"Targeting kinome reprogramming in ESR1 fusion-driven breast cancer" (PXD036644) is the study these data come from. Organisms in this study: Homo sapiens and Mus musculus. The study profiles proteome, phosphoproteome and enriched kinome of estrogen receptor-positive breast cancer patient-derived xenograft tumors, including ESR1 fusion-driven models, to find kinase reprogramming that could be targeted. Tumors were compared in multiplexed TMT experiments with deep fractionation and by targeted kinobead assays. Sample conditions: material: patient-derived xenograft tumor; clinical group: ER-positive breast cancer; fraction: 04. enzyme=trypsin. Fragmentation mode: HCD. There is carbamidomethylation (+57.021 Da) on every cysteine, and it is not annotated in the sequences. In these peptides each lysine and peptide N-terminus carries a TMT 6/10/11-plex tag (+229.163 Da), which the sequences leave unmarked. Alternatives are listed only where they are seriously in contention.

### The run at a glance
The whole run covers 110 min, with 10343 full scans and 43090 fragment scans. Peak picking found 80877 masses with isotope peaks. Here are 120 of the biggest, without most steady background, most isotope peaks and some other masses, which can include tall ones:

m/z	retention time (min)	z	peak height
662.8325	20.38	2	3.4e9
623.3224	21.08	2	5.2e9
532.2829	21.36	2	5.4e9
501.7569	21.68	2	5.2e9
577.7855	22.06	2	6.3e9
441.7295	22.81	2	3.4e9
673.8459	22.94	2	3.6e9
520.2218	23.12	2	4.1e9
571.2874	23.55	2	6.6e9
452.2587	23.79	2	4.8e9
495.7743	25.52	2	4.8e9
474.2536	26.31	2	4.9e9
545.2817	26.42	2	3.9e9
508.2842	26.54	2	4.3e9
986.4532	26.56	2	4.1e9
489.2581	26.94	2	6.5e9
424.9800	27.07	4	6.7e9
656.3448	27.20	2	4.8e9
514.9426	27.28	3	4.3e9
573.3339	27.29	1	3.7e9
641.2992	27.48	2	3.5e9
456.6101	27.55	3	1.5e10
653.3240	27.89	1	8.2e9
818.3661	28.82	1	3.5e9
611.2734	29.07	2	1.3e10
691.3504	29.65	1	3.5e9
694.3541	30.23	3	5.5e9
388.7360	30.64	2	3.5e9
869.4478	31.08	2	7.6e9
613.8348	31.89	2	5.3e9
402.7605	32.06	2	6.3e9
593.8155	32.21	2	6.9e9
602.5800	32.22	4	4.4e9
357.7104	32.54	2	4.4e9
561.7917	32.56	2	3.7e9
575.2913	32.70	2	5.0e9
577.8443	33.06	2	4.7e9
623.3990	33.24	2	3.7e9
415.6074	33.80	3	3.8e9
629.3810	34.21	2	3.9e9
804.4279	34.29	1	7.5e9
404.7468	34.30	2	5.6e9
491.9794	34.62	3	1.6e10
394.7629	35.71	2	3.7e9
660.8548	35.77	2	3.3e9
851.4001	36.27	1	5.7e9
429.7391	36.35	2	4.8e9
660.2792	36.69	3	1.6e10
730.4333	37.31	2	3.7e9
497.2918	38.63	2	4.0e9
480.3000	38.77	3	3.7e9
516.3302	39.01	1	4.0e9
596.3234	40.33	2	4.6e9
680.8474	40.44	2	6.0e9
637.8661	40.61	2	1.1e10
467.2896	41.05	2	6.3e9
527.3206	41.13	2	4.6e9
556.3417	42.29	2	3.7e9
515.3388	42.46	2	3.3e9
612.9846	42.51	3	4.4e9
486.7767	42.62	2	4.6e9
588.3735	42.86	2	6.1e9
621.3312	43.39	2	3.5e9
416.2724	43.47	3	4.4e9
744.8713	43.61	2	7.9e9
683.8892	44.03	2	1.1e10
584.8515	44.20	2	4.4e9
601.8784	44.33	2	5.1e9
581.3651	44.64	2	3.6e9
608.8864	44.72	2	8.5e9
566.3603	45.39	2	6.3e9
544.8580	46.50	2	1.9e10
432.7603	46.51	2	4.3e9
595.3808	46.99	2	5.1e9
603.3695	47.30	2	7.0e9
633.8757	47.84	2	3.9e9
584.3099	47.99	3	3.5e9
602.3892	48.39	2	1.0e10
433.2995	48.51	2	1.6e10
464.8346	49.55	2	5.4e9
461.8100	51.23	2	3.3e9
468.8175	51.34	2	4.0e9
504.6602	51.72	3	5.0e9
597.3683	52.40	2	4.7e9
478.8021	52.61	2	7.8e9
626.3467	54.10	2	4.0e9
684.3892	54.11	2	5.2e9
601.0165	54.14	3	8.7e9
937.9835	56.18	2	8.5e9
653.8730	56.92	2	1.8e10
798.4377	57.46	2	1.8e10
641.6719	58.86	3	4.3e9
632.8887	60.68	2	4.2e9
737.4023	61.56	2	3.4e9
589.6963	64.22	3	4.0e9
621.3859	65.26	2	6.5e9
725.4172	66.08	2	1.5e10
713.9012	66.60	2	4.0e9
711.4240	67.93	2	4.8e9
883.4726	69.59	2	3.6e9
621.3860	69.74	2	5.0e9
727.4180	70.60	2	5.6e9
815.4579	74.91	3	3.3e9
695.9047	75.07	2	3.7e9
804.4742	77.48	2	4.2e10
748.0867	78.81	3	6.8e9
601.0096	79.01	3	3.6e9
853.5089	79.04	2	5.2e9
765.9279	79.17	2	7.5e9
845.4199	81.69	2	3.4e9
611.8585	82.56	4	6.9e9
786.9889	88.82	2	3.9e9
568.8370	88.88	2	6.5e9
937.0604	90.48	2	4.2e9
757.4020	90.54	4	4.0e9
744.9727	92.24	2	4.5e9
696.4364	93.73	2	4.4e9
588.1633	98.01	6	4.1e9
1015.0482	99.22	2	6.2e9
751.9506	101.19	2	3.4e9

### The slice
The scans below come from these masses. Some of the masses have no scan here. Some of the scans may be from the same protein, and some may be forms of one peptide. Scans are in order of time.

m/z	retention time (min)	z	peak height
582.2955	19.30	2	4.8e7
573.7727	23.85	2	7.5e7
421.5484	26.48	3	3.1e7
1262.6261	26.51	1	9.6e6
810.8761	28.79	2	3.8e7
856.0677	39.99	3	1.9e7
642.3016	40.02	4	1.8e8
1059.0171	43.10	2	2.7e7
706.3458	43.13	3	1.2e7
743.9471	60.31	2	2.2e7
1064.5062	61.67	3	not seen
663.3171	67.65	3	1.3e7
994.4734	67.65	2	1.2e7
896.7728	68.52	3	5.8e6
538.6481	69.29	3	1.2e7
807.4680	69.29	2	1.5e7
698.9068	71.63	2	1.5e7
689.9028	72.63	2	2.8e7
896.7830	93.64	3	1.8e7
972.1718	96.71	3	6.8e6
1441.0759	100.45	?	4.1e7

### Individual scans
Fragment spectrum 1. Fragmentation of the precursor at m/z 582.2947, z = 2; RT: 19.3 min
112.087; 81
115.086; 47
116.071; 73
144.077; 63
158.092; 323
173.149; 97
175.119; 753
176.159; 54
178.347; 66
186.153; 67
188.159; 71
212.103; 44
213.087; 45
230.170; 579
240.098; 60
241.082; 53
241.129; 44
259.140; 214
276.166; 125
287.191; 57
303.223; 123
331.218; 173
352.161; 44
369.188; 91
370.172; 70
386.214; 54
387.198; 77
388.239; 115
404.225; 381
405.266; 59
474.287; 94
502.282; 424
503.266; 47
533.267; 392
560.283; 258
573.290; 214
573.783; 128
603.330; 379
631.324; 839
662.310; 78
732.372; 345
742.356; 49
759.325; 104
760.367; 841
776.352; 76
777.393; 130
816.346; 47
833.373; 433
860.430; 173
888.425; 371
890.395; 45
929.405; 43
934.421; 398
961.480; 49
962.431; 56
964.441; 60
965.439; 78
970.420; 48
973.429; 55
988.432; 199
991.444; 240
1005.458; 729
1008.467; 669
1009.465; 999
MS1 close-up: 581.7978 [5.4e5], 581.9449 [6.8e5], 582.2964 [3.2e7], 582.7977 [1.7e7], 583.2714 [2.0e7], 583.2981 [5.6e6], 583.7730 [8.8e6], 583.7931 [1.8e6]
Interpreted peaks:
ion	m/z
y1	175.119
y2	276.166
y3	404.225
y4	533.267
y5	662.310
y6	776.352
y7	833.373
b1	331.218
b2	388.239
b3	502.282
b4	631.324
b5	760.367
b6	888.425
y1-NH3	158.092
y2-NH3	259.140
y3-H2O	386.214
y3-NH3	387.198
y6-NH3	759.325
y7-NH3	816.346
b5-H2O	742.356
a1	303.223
a3	474.287
a4	603.330
a5	732.372
a6	860.430
p-H2O^2	573.290
p-NH3^2	573.783
imm. R-NH3	112.087
whole tag	230.170
Shortlist: {"TGNEEQTR": "99%"}
Source protein: NIF3-like protein 1 (NIF3L1, Q9GZT8, Homo sapiens)

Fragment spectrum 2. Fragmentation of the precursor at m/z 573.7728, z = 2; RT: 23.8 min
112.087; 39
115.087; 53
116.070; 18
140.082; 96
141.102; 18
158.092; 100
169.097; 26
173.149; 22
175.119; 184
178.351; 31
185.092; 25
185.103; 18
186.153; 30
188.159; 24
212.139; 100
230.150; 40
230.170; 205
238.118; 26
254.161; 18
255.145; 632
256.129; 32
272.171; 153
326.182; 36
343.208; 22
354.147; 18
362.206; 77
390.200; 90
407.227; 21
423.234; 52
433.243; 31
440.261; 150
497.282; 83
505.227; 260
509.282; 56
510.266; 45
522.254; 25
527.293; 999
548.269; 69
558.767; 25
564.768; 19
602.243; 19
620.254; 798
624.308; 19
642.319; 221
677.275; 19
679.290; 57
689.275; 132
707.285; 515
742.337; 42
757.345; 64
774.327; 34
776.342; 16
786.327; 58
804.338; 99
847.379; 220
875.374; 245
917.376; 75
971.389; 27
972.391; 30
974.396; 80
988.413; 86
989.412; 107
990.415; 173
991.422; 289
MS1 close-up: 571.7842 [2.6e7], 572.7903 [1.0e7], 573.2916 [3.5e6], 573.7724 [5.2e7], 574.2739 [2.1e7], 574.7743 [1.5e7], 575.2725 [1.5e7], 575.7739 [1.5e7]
Interpreted peaks:
ion	m/z
y1	175.119
y2	272.171
y3	343.208
y4	440.261
y5	527.293
y6	642.319
y7	757.345
b1	390.200
b2	505.227
b3	620.254
b4	707.285
b5	804.338
b6	875.374
y1-NH3	158.092
y2-H2O	254.161
y2-NH3	255.145
y3-NH3	326.182
y4-NH3	423.234
y5-H2O	509.282
y5-NH3	510.266
y6-H2O	624.308
b3-H2O	602.243
b4-H2O	689.275
b5-H2O	786.327
a1	362.206
a4	679.290
a5	776.342
a6	847.379
p-H2O^2	564.768
PA-CO internal	141.102
PA internal	169.097
SP internal	185.092
SPA-H2O internal	238.118
SPA internal	256.129
imm. R-NH3	112.087
whole tag	230.170
Shortlist: {"CDDSPAPR": "99%"}
Source protein: Regulator of nonsense transcripts 3A (UPF3A, Q9H1J1, Homo sapiens)

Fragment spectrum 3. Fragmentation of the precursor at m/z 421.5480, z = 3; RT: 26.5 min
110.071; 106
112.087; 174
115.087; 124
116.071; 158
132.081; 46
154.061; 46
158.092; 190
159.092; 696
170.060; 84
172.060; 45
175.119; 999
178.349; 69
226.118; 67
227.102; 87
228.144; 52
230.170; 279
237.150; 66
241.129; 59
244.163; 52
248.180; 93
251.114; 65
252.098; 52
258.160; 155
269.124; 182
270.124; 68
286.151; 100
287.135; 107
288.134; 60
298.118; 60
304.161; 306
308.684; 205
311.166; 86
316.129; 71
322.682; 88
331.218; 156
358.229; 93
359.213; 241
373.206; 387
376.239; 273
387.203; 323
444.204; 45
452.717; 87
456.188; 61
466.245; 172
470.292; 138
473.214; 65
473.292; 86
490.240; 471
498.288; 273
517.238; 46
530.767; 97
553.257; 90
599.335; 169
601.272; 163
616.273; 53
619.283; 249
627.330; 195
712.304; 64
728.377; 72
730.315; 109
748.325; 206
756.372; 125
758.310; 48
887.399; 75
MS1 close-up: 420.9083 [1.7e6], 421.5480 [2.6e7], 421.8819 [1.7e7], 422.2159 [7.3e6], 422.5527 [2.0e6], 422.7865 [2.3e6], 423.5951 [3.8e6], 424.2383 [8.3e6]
Interpreted peaks:
ion	m/z
y1	175.119
y2	304.161
y3	490.240
y4	619.283
y5	748.325
y6^2	452.717
b1	359.213
b2^2	258.160
b3^2	322.682
b4^2	387.203
y1-NH3	158.092
y2-H2O	286.151
y2-NH3	287.135
y3-NH3	473.214
y4-H2O	601.272
y5-H2O	730.315
y6-NH3	887.399
y6-NH3^2	444.204
b2-NH3	498.288
b3-NH3	627.330
b4-NH3	756.372
a1	331.218
EW-CO internal	288.134
EW-H2O internal	298.118
EW internal	316.129
imm. R-NH3	112.087
imm. W	159.092
whole tag	230.170
Shortlist: {"EREEWER": "99%"}
Source protein: CLK4-associating serine/arginine rich protein (CLASRP, Q8N2M8, Homo sapiens)

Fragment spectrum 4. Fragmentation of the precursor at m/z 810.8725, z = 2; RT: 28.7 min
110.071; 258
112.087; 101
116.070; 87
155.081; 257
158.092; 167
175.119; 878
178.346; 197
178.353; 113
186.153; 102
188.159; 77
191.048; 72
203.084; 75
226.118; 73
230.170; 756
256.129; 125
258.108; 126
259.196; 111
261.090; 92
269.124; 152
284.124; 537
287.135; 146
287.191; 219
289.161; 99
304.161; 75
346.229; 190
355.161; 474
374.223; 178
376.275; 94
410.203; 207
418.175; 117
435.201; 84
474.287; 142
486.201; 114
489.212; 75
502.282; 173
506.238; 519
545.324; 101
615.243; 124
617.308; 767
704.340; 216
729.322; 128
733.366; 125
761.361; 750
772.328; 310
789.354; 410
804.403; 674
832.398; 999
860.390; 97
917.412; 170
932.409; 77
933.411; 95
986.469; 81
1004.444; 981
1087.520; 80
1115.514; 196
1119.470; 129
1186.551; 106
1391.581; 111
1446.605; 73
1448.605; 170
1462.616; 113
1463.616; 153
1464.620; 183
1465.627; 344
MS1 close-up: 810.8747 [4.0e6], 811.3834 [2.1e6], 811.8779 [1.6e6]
Interpreted peaks:
ion	m/z
y1	175.119
y2	304.161
y3	435.201
y4	506.238
y7	789.354
y8	860.390
y9	917.412
y10	1004.444
y11	1119.470
b1	287.191
b2	374.223
b3	502.282
b4	617.308
b5	704.340
b6	761.361
b7	832.398
b9	986.469
b10	1115.514
b11	1186.551
y1-NH3	158.092
y2-NH3	287.135
y3-NH3	418.175
y4-NH3	489.212
y7-NH3	772.328
a1	259.196
a2	346.229
a3	474.287
a6	733.366
a7	804.403
a10	1087.520
PG internal	155.081
AM internal	203.084
GAP internal	226.118
GEA internal	258.108
ME internal	261.090
PGE internal	284.124
APGE internal	355.161
PGEAM internal	486.201
PGEAME internal	615.243
imm. R-NH3	112.087
whole tag	230.170
Shortlist: {"GSQDSGAPGEAMER": "99%"}
Source protein: Regulator of nonsense transcripts 3A (UPF3A, Q9H1J1, Homo sapiens)

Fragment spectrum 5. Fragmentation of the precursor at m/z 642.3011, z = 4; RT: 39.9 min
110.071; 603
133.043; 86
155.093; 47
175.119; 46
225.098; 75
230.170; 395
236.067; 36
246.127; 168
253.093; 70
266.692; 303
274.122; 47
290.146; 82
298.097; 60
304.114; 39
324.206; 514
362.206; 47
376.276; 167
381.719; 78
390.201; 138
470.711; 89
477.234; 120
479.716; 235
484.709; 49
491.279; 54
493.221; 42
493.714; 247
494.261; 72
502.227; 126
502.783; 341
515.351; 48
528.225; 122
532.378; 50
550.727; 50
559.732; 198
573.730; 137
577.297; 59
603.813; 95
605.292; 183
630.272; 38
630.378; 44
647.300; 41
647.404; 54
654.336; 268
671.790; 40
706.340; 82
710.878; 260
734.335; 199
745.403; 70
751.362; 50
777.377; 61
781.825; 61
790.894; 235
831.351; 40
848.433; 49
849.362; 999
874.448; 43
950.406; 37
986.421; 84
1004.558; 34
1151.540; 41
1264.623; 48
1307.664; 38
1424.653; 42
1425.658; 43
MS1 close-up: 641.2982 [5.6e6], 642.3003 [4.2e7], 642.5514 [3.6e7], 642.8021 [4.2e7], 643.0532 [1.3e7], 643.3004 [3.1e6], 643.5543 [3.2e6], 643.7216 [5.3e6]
Interpreted peaks:
ion	m/z
y1	376.276
y2	532.378
y2^2	266.692
y3	647.404
y3^2	324.206
y4^2	381.719
y6	1004.558
y6^2	502.783
y8^2	603.813
y9	1307.664
y9^2	654.336
y10^2	710.878
y11^2	790.894
b1	390.201
b2	477.234
b3	605.292
b4	734.335
b5	849.362
b6	986.421
b6^2	493.714
b7^2	573.730
b8^2	630.272
b11^2	781.825
y2-NH3	515.351
y3-NH3	630.378
y4-NH3	745.403
y5-NH3	874.448
b5-H2O	831.351
b6-H2O^2	484.709
b9-H2O^2	671.790
a1	362.206
a3	577.297
a4	706.340
DH-CO internal	225.098
CL-CO internal	246.127
DH internal	253.093
CL internal	274.122
HC internal	298.097
TSD internal	304.114
imm. H	110.071
imm. C(cam)	133.043
whole tag	230.170
Shortlist: {"CSQEDHCLTSDLEDDRK": "99%"}
Source protein: LIM and cysteine-rich domains protein 1 (LMCD1, Q9NZU5, Homo sapiens)

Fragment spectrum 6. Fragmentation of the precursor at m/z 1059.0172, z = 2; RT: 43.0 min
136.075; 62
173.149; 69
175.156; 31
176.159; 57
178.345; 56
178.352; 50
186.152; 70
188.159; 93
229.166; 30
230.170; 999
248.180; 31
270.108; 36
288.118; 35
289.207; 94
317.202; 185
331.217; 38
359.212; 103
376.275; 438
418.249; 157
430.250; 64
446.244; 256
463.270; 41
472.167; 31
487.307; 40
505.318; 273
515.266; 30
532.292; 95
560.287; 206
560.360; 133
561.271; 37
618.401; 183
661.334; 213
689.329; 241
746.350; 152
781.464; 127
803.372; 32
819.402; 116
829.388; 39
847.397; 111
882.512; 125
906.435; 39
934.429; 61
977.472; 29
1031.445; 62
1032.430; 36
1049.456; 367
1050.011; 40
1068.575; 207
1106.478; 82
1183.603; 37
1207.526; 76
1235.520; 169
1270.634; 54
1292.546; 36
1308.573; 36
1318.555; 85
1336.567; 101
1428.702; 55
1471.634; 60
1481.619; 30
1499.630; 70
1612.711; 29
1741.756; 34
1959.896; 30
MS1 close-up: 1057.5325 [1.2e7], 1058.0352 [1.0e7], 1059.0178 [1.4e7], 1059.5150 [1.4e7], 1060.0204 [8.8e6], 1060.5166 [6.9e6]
Interpreted peaks:
ion	m/z
y1	376.275
y2	505.318
y3	618.401
y4	781.464
y5	882.512
y7	1068.575
y8	1183.603
y9	1270.634
y11	1428.702
b1	317.202
b2	446.244
b3	560.287
b4	689.329
b5	746.350
b6	847.397
b7	934.429
b8	1049.456
b9	1106.478
b10	1235.520
b11	1336.567
b12	1499.630
b13	1612.711
b14	1741.756
y2-H2O	487.307
b6-H2O	829.388
b8-H2O	1031.445
b8-NH3	1032.430
b11-H2O	1318.555
b12-H2O	1481.619
a1	289.207
a2	418.249
a3	532.292
a4	661.334
a6	819.402
a7	906.435
a10	1207.526
a11	1308.573
a12	1471.634
p-H2O^2	1050.011
EGT-H2O internal	270.108
EGT internal	288.118
imm. Y	136.075
whole tag	230.170
Shortlist: {"SENEGTSDGETYIEK": "99%"}
Source protein: Kinesin-like protein KIF13A (KIF13A, Q9H1H9, Homo sapiens)

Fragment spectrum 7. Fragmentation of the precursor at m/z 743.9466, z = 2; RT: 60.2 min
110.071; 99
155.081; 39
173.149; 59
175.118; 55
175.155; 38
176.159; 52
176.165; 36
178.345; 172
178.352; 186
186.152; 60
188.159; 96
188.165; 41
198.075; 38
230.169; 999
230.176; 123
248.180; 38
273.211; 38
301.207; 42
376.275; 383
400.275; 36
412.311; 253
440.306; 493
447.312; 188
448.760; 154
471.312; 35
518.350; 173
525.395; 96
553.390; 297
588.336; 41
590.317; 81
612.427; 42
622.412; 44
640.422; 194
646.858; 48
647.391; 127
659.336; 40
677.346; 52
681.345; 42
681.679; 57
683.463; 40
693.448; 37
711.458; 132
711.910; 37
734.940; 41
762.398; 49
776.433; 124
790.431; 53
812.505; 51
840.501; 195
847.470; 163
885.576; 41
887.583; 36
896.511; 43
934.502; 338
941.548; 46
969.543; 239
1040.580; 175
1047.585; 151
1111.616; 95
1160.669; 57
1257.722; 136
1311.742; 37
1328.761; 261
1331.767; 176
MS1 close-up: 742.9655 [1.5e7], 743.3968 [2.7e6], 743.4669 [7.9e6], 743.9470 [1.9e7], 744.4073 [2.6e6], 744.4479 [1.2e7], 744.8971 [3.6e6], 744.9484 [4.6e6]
Interpreted peaks:
ion	m/z
y1	376.275
y2	447.312
y3	518.350
y4	647.391
y5	776.433
y6	847.470
y7	934.502
y8	1047.585
y9	1160.669
b2	440.306
b3	553.390
b4	640.422
b5	711.458
b6	840.501
b7	969.543
b8	1040.580
b9	1111.616
b4-H2O	622.412
b5-H2O	693.448
a2	412.311
a3	525.395
a4	612.427
a5	683.463
a6	812.505
a7	941.548
p-H2O^2	734.940
whole tag	230.169
Shortlist: {"PLLSAEEAAK": "99%"}
Source protein: Staphylococcal nuclease domain-containing protein 1 (Snd1, Q78PY7, Mus musculus)

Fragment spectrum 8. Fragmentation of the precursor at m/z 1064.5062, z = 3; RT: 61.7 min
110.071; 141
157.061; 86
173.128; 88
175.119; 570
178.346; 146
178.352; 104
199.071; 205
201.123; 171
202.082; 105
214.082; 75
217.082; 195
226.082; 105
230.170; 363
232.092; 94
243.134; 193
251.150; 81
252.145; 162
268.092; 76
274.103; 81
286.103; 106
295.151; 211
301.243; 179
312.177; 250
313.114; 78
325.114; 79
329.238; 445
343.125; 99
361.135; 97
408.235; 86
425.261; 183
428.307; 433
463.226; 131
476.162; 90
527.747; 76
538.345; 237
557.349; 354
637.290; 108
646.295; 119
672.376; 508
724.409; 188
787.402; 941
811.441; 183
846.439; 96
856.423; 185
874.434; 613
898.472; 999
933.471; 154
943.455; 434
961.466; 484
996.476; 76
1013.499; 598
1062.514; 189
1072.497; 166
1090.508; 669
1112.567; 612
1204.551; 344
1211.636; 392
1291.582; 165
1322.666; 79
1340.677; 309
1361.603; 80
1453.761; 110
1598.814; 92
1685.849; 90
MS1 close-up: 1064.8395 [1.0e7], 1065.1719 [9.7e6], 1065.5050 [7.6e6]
Interpreted peaks:
ion	m/z
y1	175.119
y2	312.177
y3	425.261
y4	538.345
y6	724.409
y7	811.441
y8	898.472
y9	1013.499
y10	1112.567
y11	1211.636
y12	1340.677
y13	1453.761
b1	329.238
b2	428.307
b3	557.349
b4	672.376
b5	787.402
b6	874.434
b7	961.466
b8	1090.508
b9	1204.551
b10	1291.582
y2-NH3	295.151
y3-NH3	408.235
y9-NH3	996.476
y12-H2O	1322.666
b6-H2O	856.423
b7-H2O	943.455
b8-H2O	1072.497
a1	301.243
a6	846.439
a7	933.471
a8	1062.514
SL-CO internal	173.128
SE-H2O internal	199.071
SL internal	201.123
NS internal	202.082
SGS-H2O internal	214.082
SE internal	217.082
SGS internal	232.092
LE internal	243.134
IH internal	251.150
ESG internal	274.103
SESG internal	361.135
imm. H	110.071
whole tag	230.170
Shortlist: {"VVEDDSSENSSESGSLEVVDSSGEIIHR": "99%"}
Source protein: Kinesin-like protein KIF13A (KIF13A, Q9H1H9, Homo sapiens)

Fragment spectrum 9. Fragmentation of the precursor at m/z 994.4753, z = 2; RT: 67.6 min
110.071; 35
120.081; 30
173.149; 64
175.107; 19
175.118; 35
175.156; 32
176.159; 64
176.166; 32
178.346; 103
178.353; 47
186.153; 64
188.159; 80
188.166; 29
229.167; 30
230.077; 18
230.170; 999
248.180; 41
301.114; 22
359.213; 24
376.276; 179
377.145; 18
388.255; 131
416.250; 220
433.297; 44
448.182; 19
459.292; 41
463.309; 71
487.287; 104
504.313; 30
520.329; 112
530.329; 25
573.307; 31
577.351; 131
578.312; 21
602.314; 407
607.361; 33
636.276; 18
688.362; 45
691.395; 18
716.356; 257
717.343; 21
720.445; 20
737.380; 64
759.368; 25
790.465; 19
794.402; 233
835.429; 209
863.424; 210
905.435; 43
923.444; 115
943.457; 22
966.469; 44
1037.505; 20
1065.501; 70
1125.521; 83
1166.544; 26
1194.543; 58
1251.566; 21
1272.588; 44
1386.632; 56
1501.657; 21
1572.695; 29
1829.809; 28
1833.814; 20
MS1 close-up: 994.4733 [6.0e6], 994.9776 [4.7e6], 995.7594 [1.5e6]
Interpreted peaks:
ion	m/z
y1	376.276
y2	463.309
y3	520.329
y4	577.351
y5	737.380
y6	794.402
y7	923.444
y9	1125.521
y10	1272.588
y11	1386.632
y12	1501.657
y13	1572.695
b1	416.250
b2	487.287
b3	602.314
b4	716.356
b5	863.424
b7	1065.501
b8	1194.543
b9	1251.566
y7-H2O	905.435
a1	388.255
a2	459.292
a4	688.362
a5	835.429
a7	1037.505
a8	1166.544
DN internal	230.077
ADN internal	301.114
DNF internal	377.145
ADNF internal	448.182
imm. F	120.081
whole tag	230.170
Shortlist: {"WADNFMAEGCGGSK": "99%"}
Source protein: Solute carrier family 35 member F6 (SLC35F6, Q8N357, Homo sapiens)

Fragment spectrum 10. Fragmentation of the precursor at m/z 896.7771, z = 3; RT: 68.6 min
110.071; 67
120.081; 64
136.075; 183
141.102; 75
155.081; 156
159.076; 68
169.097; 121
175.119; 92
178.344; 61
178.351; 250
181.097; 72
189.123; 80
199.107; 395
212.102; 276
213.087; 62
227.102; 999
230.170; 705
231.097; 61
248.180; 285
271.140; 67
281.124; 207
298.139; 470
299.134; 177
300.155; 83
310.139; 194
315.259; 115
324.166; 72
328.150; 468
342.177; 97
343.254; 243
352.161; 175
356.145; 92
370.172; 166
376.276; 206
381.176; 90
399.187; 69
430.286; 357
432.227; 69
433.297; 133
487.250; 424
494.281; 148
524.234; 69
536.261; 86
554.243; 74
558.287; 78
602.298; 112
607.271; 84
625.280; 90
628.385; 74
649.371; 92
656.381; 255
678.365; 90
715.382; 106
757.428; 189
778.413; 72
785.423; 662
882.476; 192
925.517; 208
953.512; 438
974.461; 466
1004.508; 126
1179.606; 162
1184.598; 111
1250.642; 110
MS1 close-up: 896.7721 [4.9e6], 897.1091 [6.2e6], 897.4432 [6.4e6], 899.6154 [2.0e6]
Interpreted peaks:
ion	m/z
y2	189.123
y6	487.250
y7	558.287
b1	343.254
b2	430.286
b4	656.381
b5	785.423
b6	882.476
b7	953.512
b9	1179.606
b10	1250.642
a1	315.259
a4	628.385
a5	757.428
a7	925.517
PGG internal	212.102
EPA internal	298.139
PGGS internal	299.134
PET-H2O internal	310.139
PET internal	328.150
PEE internal	356.145
PGGSA internal	370.172
APET internal	399.187
PEEPA internal	524.234
PETPE internal	554.243
PEAPET internal	625.280
whole tag	230.170
Shortlist: {"LSPEEPAPEAPETPETPEAPGGSAV": "90%"}
Source protein: TSC22 domain family protein 3 (Tsc22d3, Q9Z2S7, Mus musculus)

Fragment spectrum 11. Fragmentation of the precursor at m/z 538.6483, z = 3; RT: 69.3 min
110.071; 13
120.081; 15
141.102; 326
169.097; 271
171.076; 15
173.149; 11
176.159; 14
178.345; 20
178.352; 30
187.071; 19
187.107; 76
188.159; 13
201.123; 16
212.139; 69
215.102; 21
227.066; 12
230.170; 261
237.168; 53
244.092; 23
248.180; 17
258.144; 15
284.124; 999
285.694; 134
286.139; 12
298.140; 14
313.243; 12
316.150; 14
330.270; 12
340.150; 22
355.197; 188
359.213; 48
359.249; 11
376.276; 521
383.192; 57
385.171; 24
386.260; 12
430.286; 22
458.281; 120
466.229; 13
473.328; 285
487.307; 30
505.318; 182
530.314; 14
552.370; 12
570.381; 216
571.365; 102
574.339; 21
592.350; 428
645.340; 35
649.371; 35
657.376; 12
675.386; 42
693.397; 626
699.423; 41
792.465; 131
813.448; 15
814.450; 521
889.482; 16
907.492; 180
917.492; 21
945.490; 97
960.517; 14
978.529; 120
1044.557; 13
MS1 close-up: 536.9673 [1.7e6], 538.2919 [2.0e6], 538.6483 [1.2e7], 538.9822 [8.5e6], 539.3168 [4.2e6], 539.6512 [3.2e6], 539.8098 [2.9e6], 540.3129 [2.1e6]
Interpreted peaks:
ion	m/z
y1	376.276
y2	473.328
y2^2	237.168
y3	570.381
y3^2	285.694
b1	359.213
b2	458.281
b3	571.365
b4	699.423
b5	814.450
b6	945.490
b7	1044.557
y1-NH3	359.249
y3-H2O	552.370
a2	430.286
a6	917.492
whole tag	230.170
Shortlist: {"EVLQDMVPPK": "99%"}
Source protein: Transformation/transcription domain-associated protein (TRRAP, Q9Y4A5, Homo sapiens)

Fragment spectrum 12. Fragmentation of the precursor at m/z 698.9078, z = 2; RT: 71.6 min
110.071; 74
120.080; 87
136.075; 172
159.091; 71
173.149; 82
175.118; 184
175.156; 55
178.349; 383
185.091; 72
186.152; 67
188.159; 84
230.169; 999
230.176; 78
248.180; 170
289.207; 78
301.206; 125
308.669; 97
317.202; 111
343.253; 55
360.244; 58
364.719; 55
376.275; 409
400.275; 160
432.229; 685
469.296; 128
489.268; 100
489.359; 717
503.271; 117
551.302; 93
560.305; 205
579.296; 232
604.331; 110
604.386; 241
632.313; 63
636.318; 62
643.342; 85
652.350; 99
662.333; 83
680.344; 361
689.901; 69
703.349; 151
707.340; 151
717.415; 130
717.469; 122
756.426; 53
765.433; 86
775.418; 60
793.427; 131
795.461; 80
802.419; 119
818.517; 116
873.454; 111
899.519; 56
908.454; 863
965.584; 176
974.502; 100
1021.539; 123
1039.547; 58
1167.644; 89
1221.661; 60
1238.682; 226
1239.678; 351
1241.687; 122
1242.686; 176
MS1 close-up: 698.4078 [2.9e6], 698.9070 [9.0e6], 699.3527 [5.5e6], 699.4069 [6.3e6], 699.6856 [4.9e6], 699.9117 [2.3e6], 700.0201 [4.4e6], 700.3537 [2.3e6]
Interpreted peaks:
ion	m/z
y1	376.275
y2	489.359
y3	604.386
y4	717.469
y5	818.517
y6	965.584
b1	317.202
b2	432.229
b3	579.296
b4	680.344
b5	793.427
b6	908.454
b7	1021.539
b4-H2O	662.333
b5-H2O	775.418
a1	289.207
a3	551.302
a4	652.350
a5	765.433
p-H2O^2	689.901
imm. F	120.080
whole tag	230.169
Shortlist: {"SDFTIDLK": "99%"}
Source protein: Beta-1,3-glucosyltransferase (B3GLCT, Q6Y288, Homo sapiens)

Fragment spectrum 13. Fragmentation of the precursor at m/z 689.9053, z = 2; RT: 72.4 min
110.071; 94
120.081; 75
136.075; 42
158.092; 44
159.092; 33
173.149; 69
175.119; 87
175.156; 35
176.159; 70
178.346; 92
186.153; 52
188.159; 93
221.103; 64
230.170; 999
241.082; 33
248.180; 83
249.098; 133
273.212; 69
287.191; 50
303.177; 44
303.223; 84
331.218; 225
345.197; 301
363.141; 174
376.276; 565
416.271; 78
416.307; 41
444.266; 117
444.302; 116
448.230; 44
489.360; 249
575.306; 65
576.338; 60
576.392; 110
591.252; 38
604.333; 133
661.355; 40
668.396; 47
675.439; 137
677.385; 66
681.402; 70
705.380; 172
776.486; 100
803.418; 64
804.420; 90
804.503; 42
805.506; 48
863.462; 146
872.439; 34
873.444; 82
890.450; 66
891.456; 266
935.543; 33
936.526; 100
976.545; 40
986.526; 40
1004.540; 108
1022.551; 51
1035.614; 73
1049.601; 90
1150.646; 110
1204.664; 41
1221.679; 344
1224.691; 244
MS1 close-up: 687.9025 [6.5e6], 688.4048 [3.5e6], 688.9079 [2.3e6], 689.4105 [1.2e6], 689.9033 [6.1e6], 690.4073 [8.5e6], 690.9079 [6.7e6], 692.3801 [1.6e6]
Interpreted peaks:
ion	m/z
y1	376.276
y2	489.360
y3	576.392
y5	804.503
y6	935.543
b1	345.197
b2	444.266
b3	575.306
b5	803.418
b6	890.450
b6-H2O	872.439
a2	416.271
whole tag	230.170
Shortlist: {"DVMDLSLK": "99%"}
Source protein: Protein 4.2 (Epb42, P49222, Mus musculus)

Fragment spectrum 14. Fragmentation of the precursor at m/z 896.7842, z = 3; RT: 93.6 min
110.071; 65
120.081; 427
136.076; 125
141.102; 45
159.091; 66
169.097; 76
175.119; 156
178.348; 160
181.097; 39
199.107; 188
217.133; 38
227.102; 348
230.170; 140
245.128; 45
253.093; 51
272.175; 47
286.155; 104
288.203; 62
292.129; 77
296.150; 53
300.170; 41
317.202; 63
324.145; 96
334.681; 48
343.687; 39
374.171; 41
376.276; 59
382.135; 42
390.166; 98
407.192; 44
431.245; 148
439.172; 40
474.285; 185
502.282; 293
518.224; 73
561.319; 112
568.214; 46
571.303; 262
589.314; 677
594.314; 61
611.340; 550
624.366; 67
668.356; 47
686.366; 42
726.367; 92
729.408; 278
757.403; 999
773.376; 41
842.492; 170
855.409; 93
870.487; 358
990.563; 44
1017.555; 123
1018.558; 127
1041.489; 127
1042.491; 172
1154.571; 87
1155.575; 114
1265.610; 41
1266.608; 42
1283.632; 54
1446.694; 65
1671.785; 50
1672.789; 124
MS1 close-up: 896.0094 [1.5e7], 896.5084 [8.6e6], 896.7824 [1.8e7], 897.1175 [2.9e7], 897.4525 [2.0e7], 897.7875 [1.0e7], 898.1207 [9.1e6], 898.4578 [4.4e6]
Interpreted peaks:
ion	m/z
y1	175.119
y2	288.203
y3	474.285
y4	611.340
y5	726.367
y6	855.409
y7	1041.489
y8	1154.571
y12	1671.785
b1	317.202
b2	431.245
b3	502.282
b4	589.314
b5	686.366
b6	757.403
b7	870.487
b8	1017.555
y4-NH3	594.314
y9-NH3	1265.610
b4-H2O	571.303
b5-H2O	668.356
a4	561.319
a6	729.408
a7	842.492
PA-CO internal	141.102
PA internal	169.097
PE-CO internal	199.107
FP-CO internal	217.133
PE internal	227.102
FP internal	245.128
DH internal	253.093
LW-CO internal	272.175
YQ internal	292.129
HW-CO internal	296.150
LW internal	300.170
HW internal	324.145
FPE internal	374.171
EDH internal	382.135
PEY internal	390.166
DHW internal	439.172
PEYQ internal	518.224
WEDH internal	568.214
imm. H	110.071
imm. F	120.081
imm. Y	136.076
imm. W	159.091
whole tag	230.170
b8+i	1018.558
y8+i	1155.575
y9-NH3+i	1266.608
Shortlist: {"SNASPAIFPEYQLWEDHWIR": "99%"}
Source protein: Transformation/transcription domain-associated protein (TRRAP, Q9Y4A5, Homo sapiens)

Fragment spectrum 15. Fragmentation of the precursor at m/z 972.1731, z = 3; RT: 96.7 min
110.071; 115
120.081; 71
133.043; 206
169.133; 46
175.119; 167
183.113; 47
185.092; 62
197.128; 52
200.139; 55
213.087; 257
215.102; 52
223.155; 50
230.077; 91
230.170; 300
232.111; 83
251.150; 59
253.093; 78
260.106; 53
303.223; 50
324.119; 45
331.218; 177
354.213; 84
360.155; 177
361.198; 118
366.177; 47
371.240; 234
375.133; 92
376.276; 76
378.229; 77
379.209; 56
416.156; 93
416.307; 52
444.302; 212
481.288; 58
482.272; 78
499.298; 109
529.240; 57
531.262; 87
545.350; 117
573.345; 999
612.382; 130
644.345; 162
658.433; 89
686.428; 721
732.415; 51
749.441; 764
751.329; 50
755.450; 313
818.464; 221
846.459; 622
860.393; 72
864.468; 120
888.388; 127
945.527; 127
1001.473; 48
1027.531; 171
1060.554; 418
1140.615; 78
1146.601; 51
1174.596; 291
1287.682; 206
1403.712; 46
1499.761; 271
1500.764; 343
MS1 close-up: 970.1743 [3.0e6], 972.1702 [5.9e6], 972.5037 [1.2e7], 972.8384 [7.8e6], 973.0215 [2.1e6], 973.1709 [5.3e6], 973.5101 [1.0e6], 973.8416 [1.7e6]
Interpreted peaks:
ion	m/z
y1	175.119
y3	371.240
y4	499.298
y5	612.382
y6	749.441
y7	864.468
y8	1027.531
y9	1140.615
y10^2	644.345
y12	1499.761
b1	331.218
b2	444.302
b3	573.345
b4	686.428
b5	846.459
b6	945.527
b7	1060.554
b8	1174.596
b9	1287.682
y3-NH3	354.213
y4-H2O	481.288
y4-NH3	482.272
y6-NH3	732.415
a1	303.223
a2	416.307
a3	545.350
a4	658.433
a5	818.464
a8	1146.601
PV-CO internal	169.133
PD-CO internal	185.092
PV internal	197.128
PD internal	213.087
VD internal	215.102
HI-CO internal	223.155
DN internal	230.077
CV-CO internal	232.111
HI internal	251.150
DH internal	253.093
CV internal	260.106
PDF internal	360.155
DHI internal	366.177
CVD internal	375.133
HIQ internal	379.209
YDH internal	416.156
LYDH internal	529.240
PDFLYD internal	751.329
imm. H	110.071
imm. F	120.081
imm. C(cam)	133.043
whole tag	230.170
y12+i	1500.764
Shortlist: {"TLELCVDNLQPDFLYDHIQPVR": "99%"}
Source protein: Transformation/transcription domain-associated protein (TRRAP, Q9Y4A5, Homo sapiens)

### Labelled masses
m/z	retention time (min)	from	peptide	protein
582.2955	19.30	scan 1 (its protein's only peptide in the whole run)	TGNEEQTR	NIF3L1 (rests on one peptide)
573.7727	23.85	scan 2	CDDSPAPR	UPF3A
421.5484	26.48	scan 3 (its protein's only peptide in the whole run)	EREEWER	CLASRP (rests on one peptide)
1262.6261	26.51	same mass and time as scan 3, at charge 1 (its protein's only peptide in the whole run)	EREEWER	CLASRP (rests on one peptide)
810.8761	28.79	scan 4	GSQDSGAPGEAMER	UPF3A
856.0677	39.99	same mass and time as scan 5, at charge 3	CSQEDHCLTSDLEDDRK	LMCD1
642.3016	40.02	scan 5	CSQEDHCLTSDLEDDRK	LMCD1
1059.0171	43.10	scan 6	SENEGTSDGETYIEK	KIF13A
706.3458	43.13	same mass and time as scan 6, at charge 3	SENEGTSDGETYIEK	KIF13A
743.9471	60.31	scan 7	PLLSAEEAAK	Snd1
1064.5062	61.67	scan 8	VVEDDSSENSSESGSLEVVDSSGEIIHR	KIF13A
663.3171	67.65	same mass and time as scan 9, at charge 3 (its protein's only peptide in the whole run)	WADNFMAEGCGGSK	SLC35F6 (rests on one peptide)
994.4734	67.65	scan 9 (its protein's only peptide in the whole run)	WADNFMAEGCGGSK	SLC35F6 (rests on one peptide)
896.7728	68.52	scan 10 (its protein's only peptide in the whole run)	LSPEEPAPEAPETPETPEAPGGSAV	Tsc22d3 (rests on one peptide)
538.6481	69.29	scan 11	EVLQDMVPPK	TRRAP
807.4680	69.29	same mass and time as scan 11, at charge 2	EVLQDMVPPK	TRRAP
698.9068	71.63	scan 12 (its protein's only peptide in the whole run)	SDFTIDLK	B3GLCT (rests on one peptide)
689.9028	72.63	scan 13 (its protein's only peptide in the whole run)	DVMDLSLK	Epb42 (rests on one peptide)
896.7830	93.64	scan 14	SNASPAIFPEYQLWEDHWIR	TRRAP
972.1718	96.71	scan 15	TLELCVDNLQPDFLYDHIQPVR	TRRAP
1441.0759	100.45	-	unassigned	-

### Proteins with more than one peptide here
- Scans 2 and 4: 2 peptides of Regulator of nonsense transcripts 3A (UPF3A, Q9H1J1, Homo sapiens). These scans cover residues 400-413 and 420-427 of its 476 residues.
- Scans 6 and 8: 2 peptides of Kinesin-like protein KIF13A (KIF13A, Q9H1H9, Homo sapiens). These scans cover residues 838-865 and 1331-1345 of its 1805 residues.
- Scans 11, 14 and 15: 3 peptides of Transformation/transcription domain-associated protein (TRRAP, Q9Y4A5, Homo sapiens). These scans cover residues 848-869, 1284-1293 and 2807-2826 of its 3859 residues.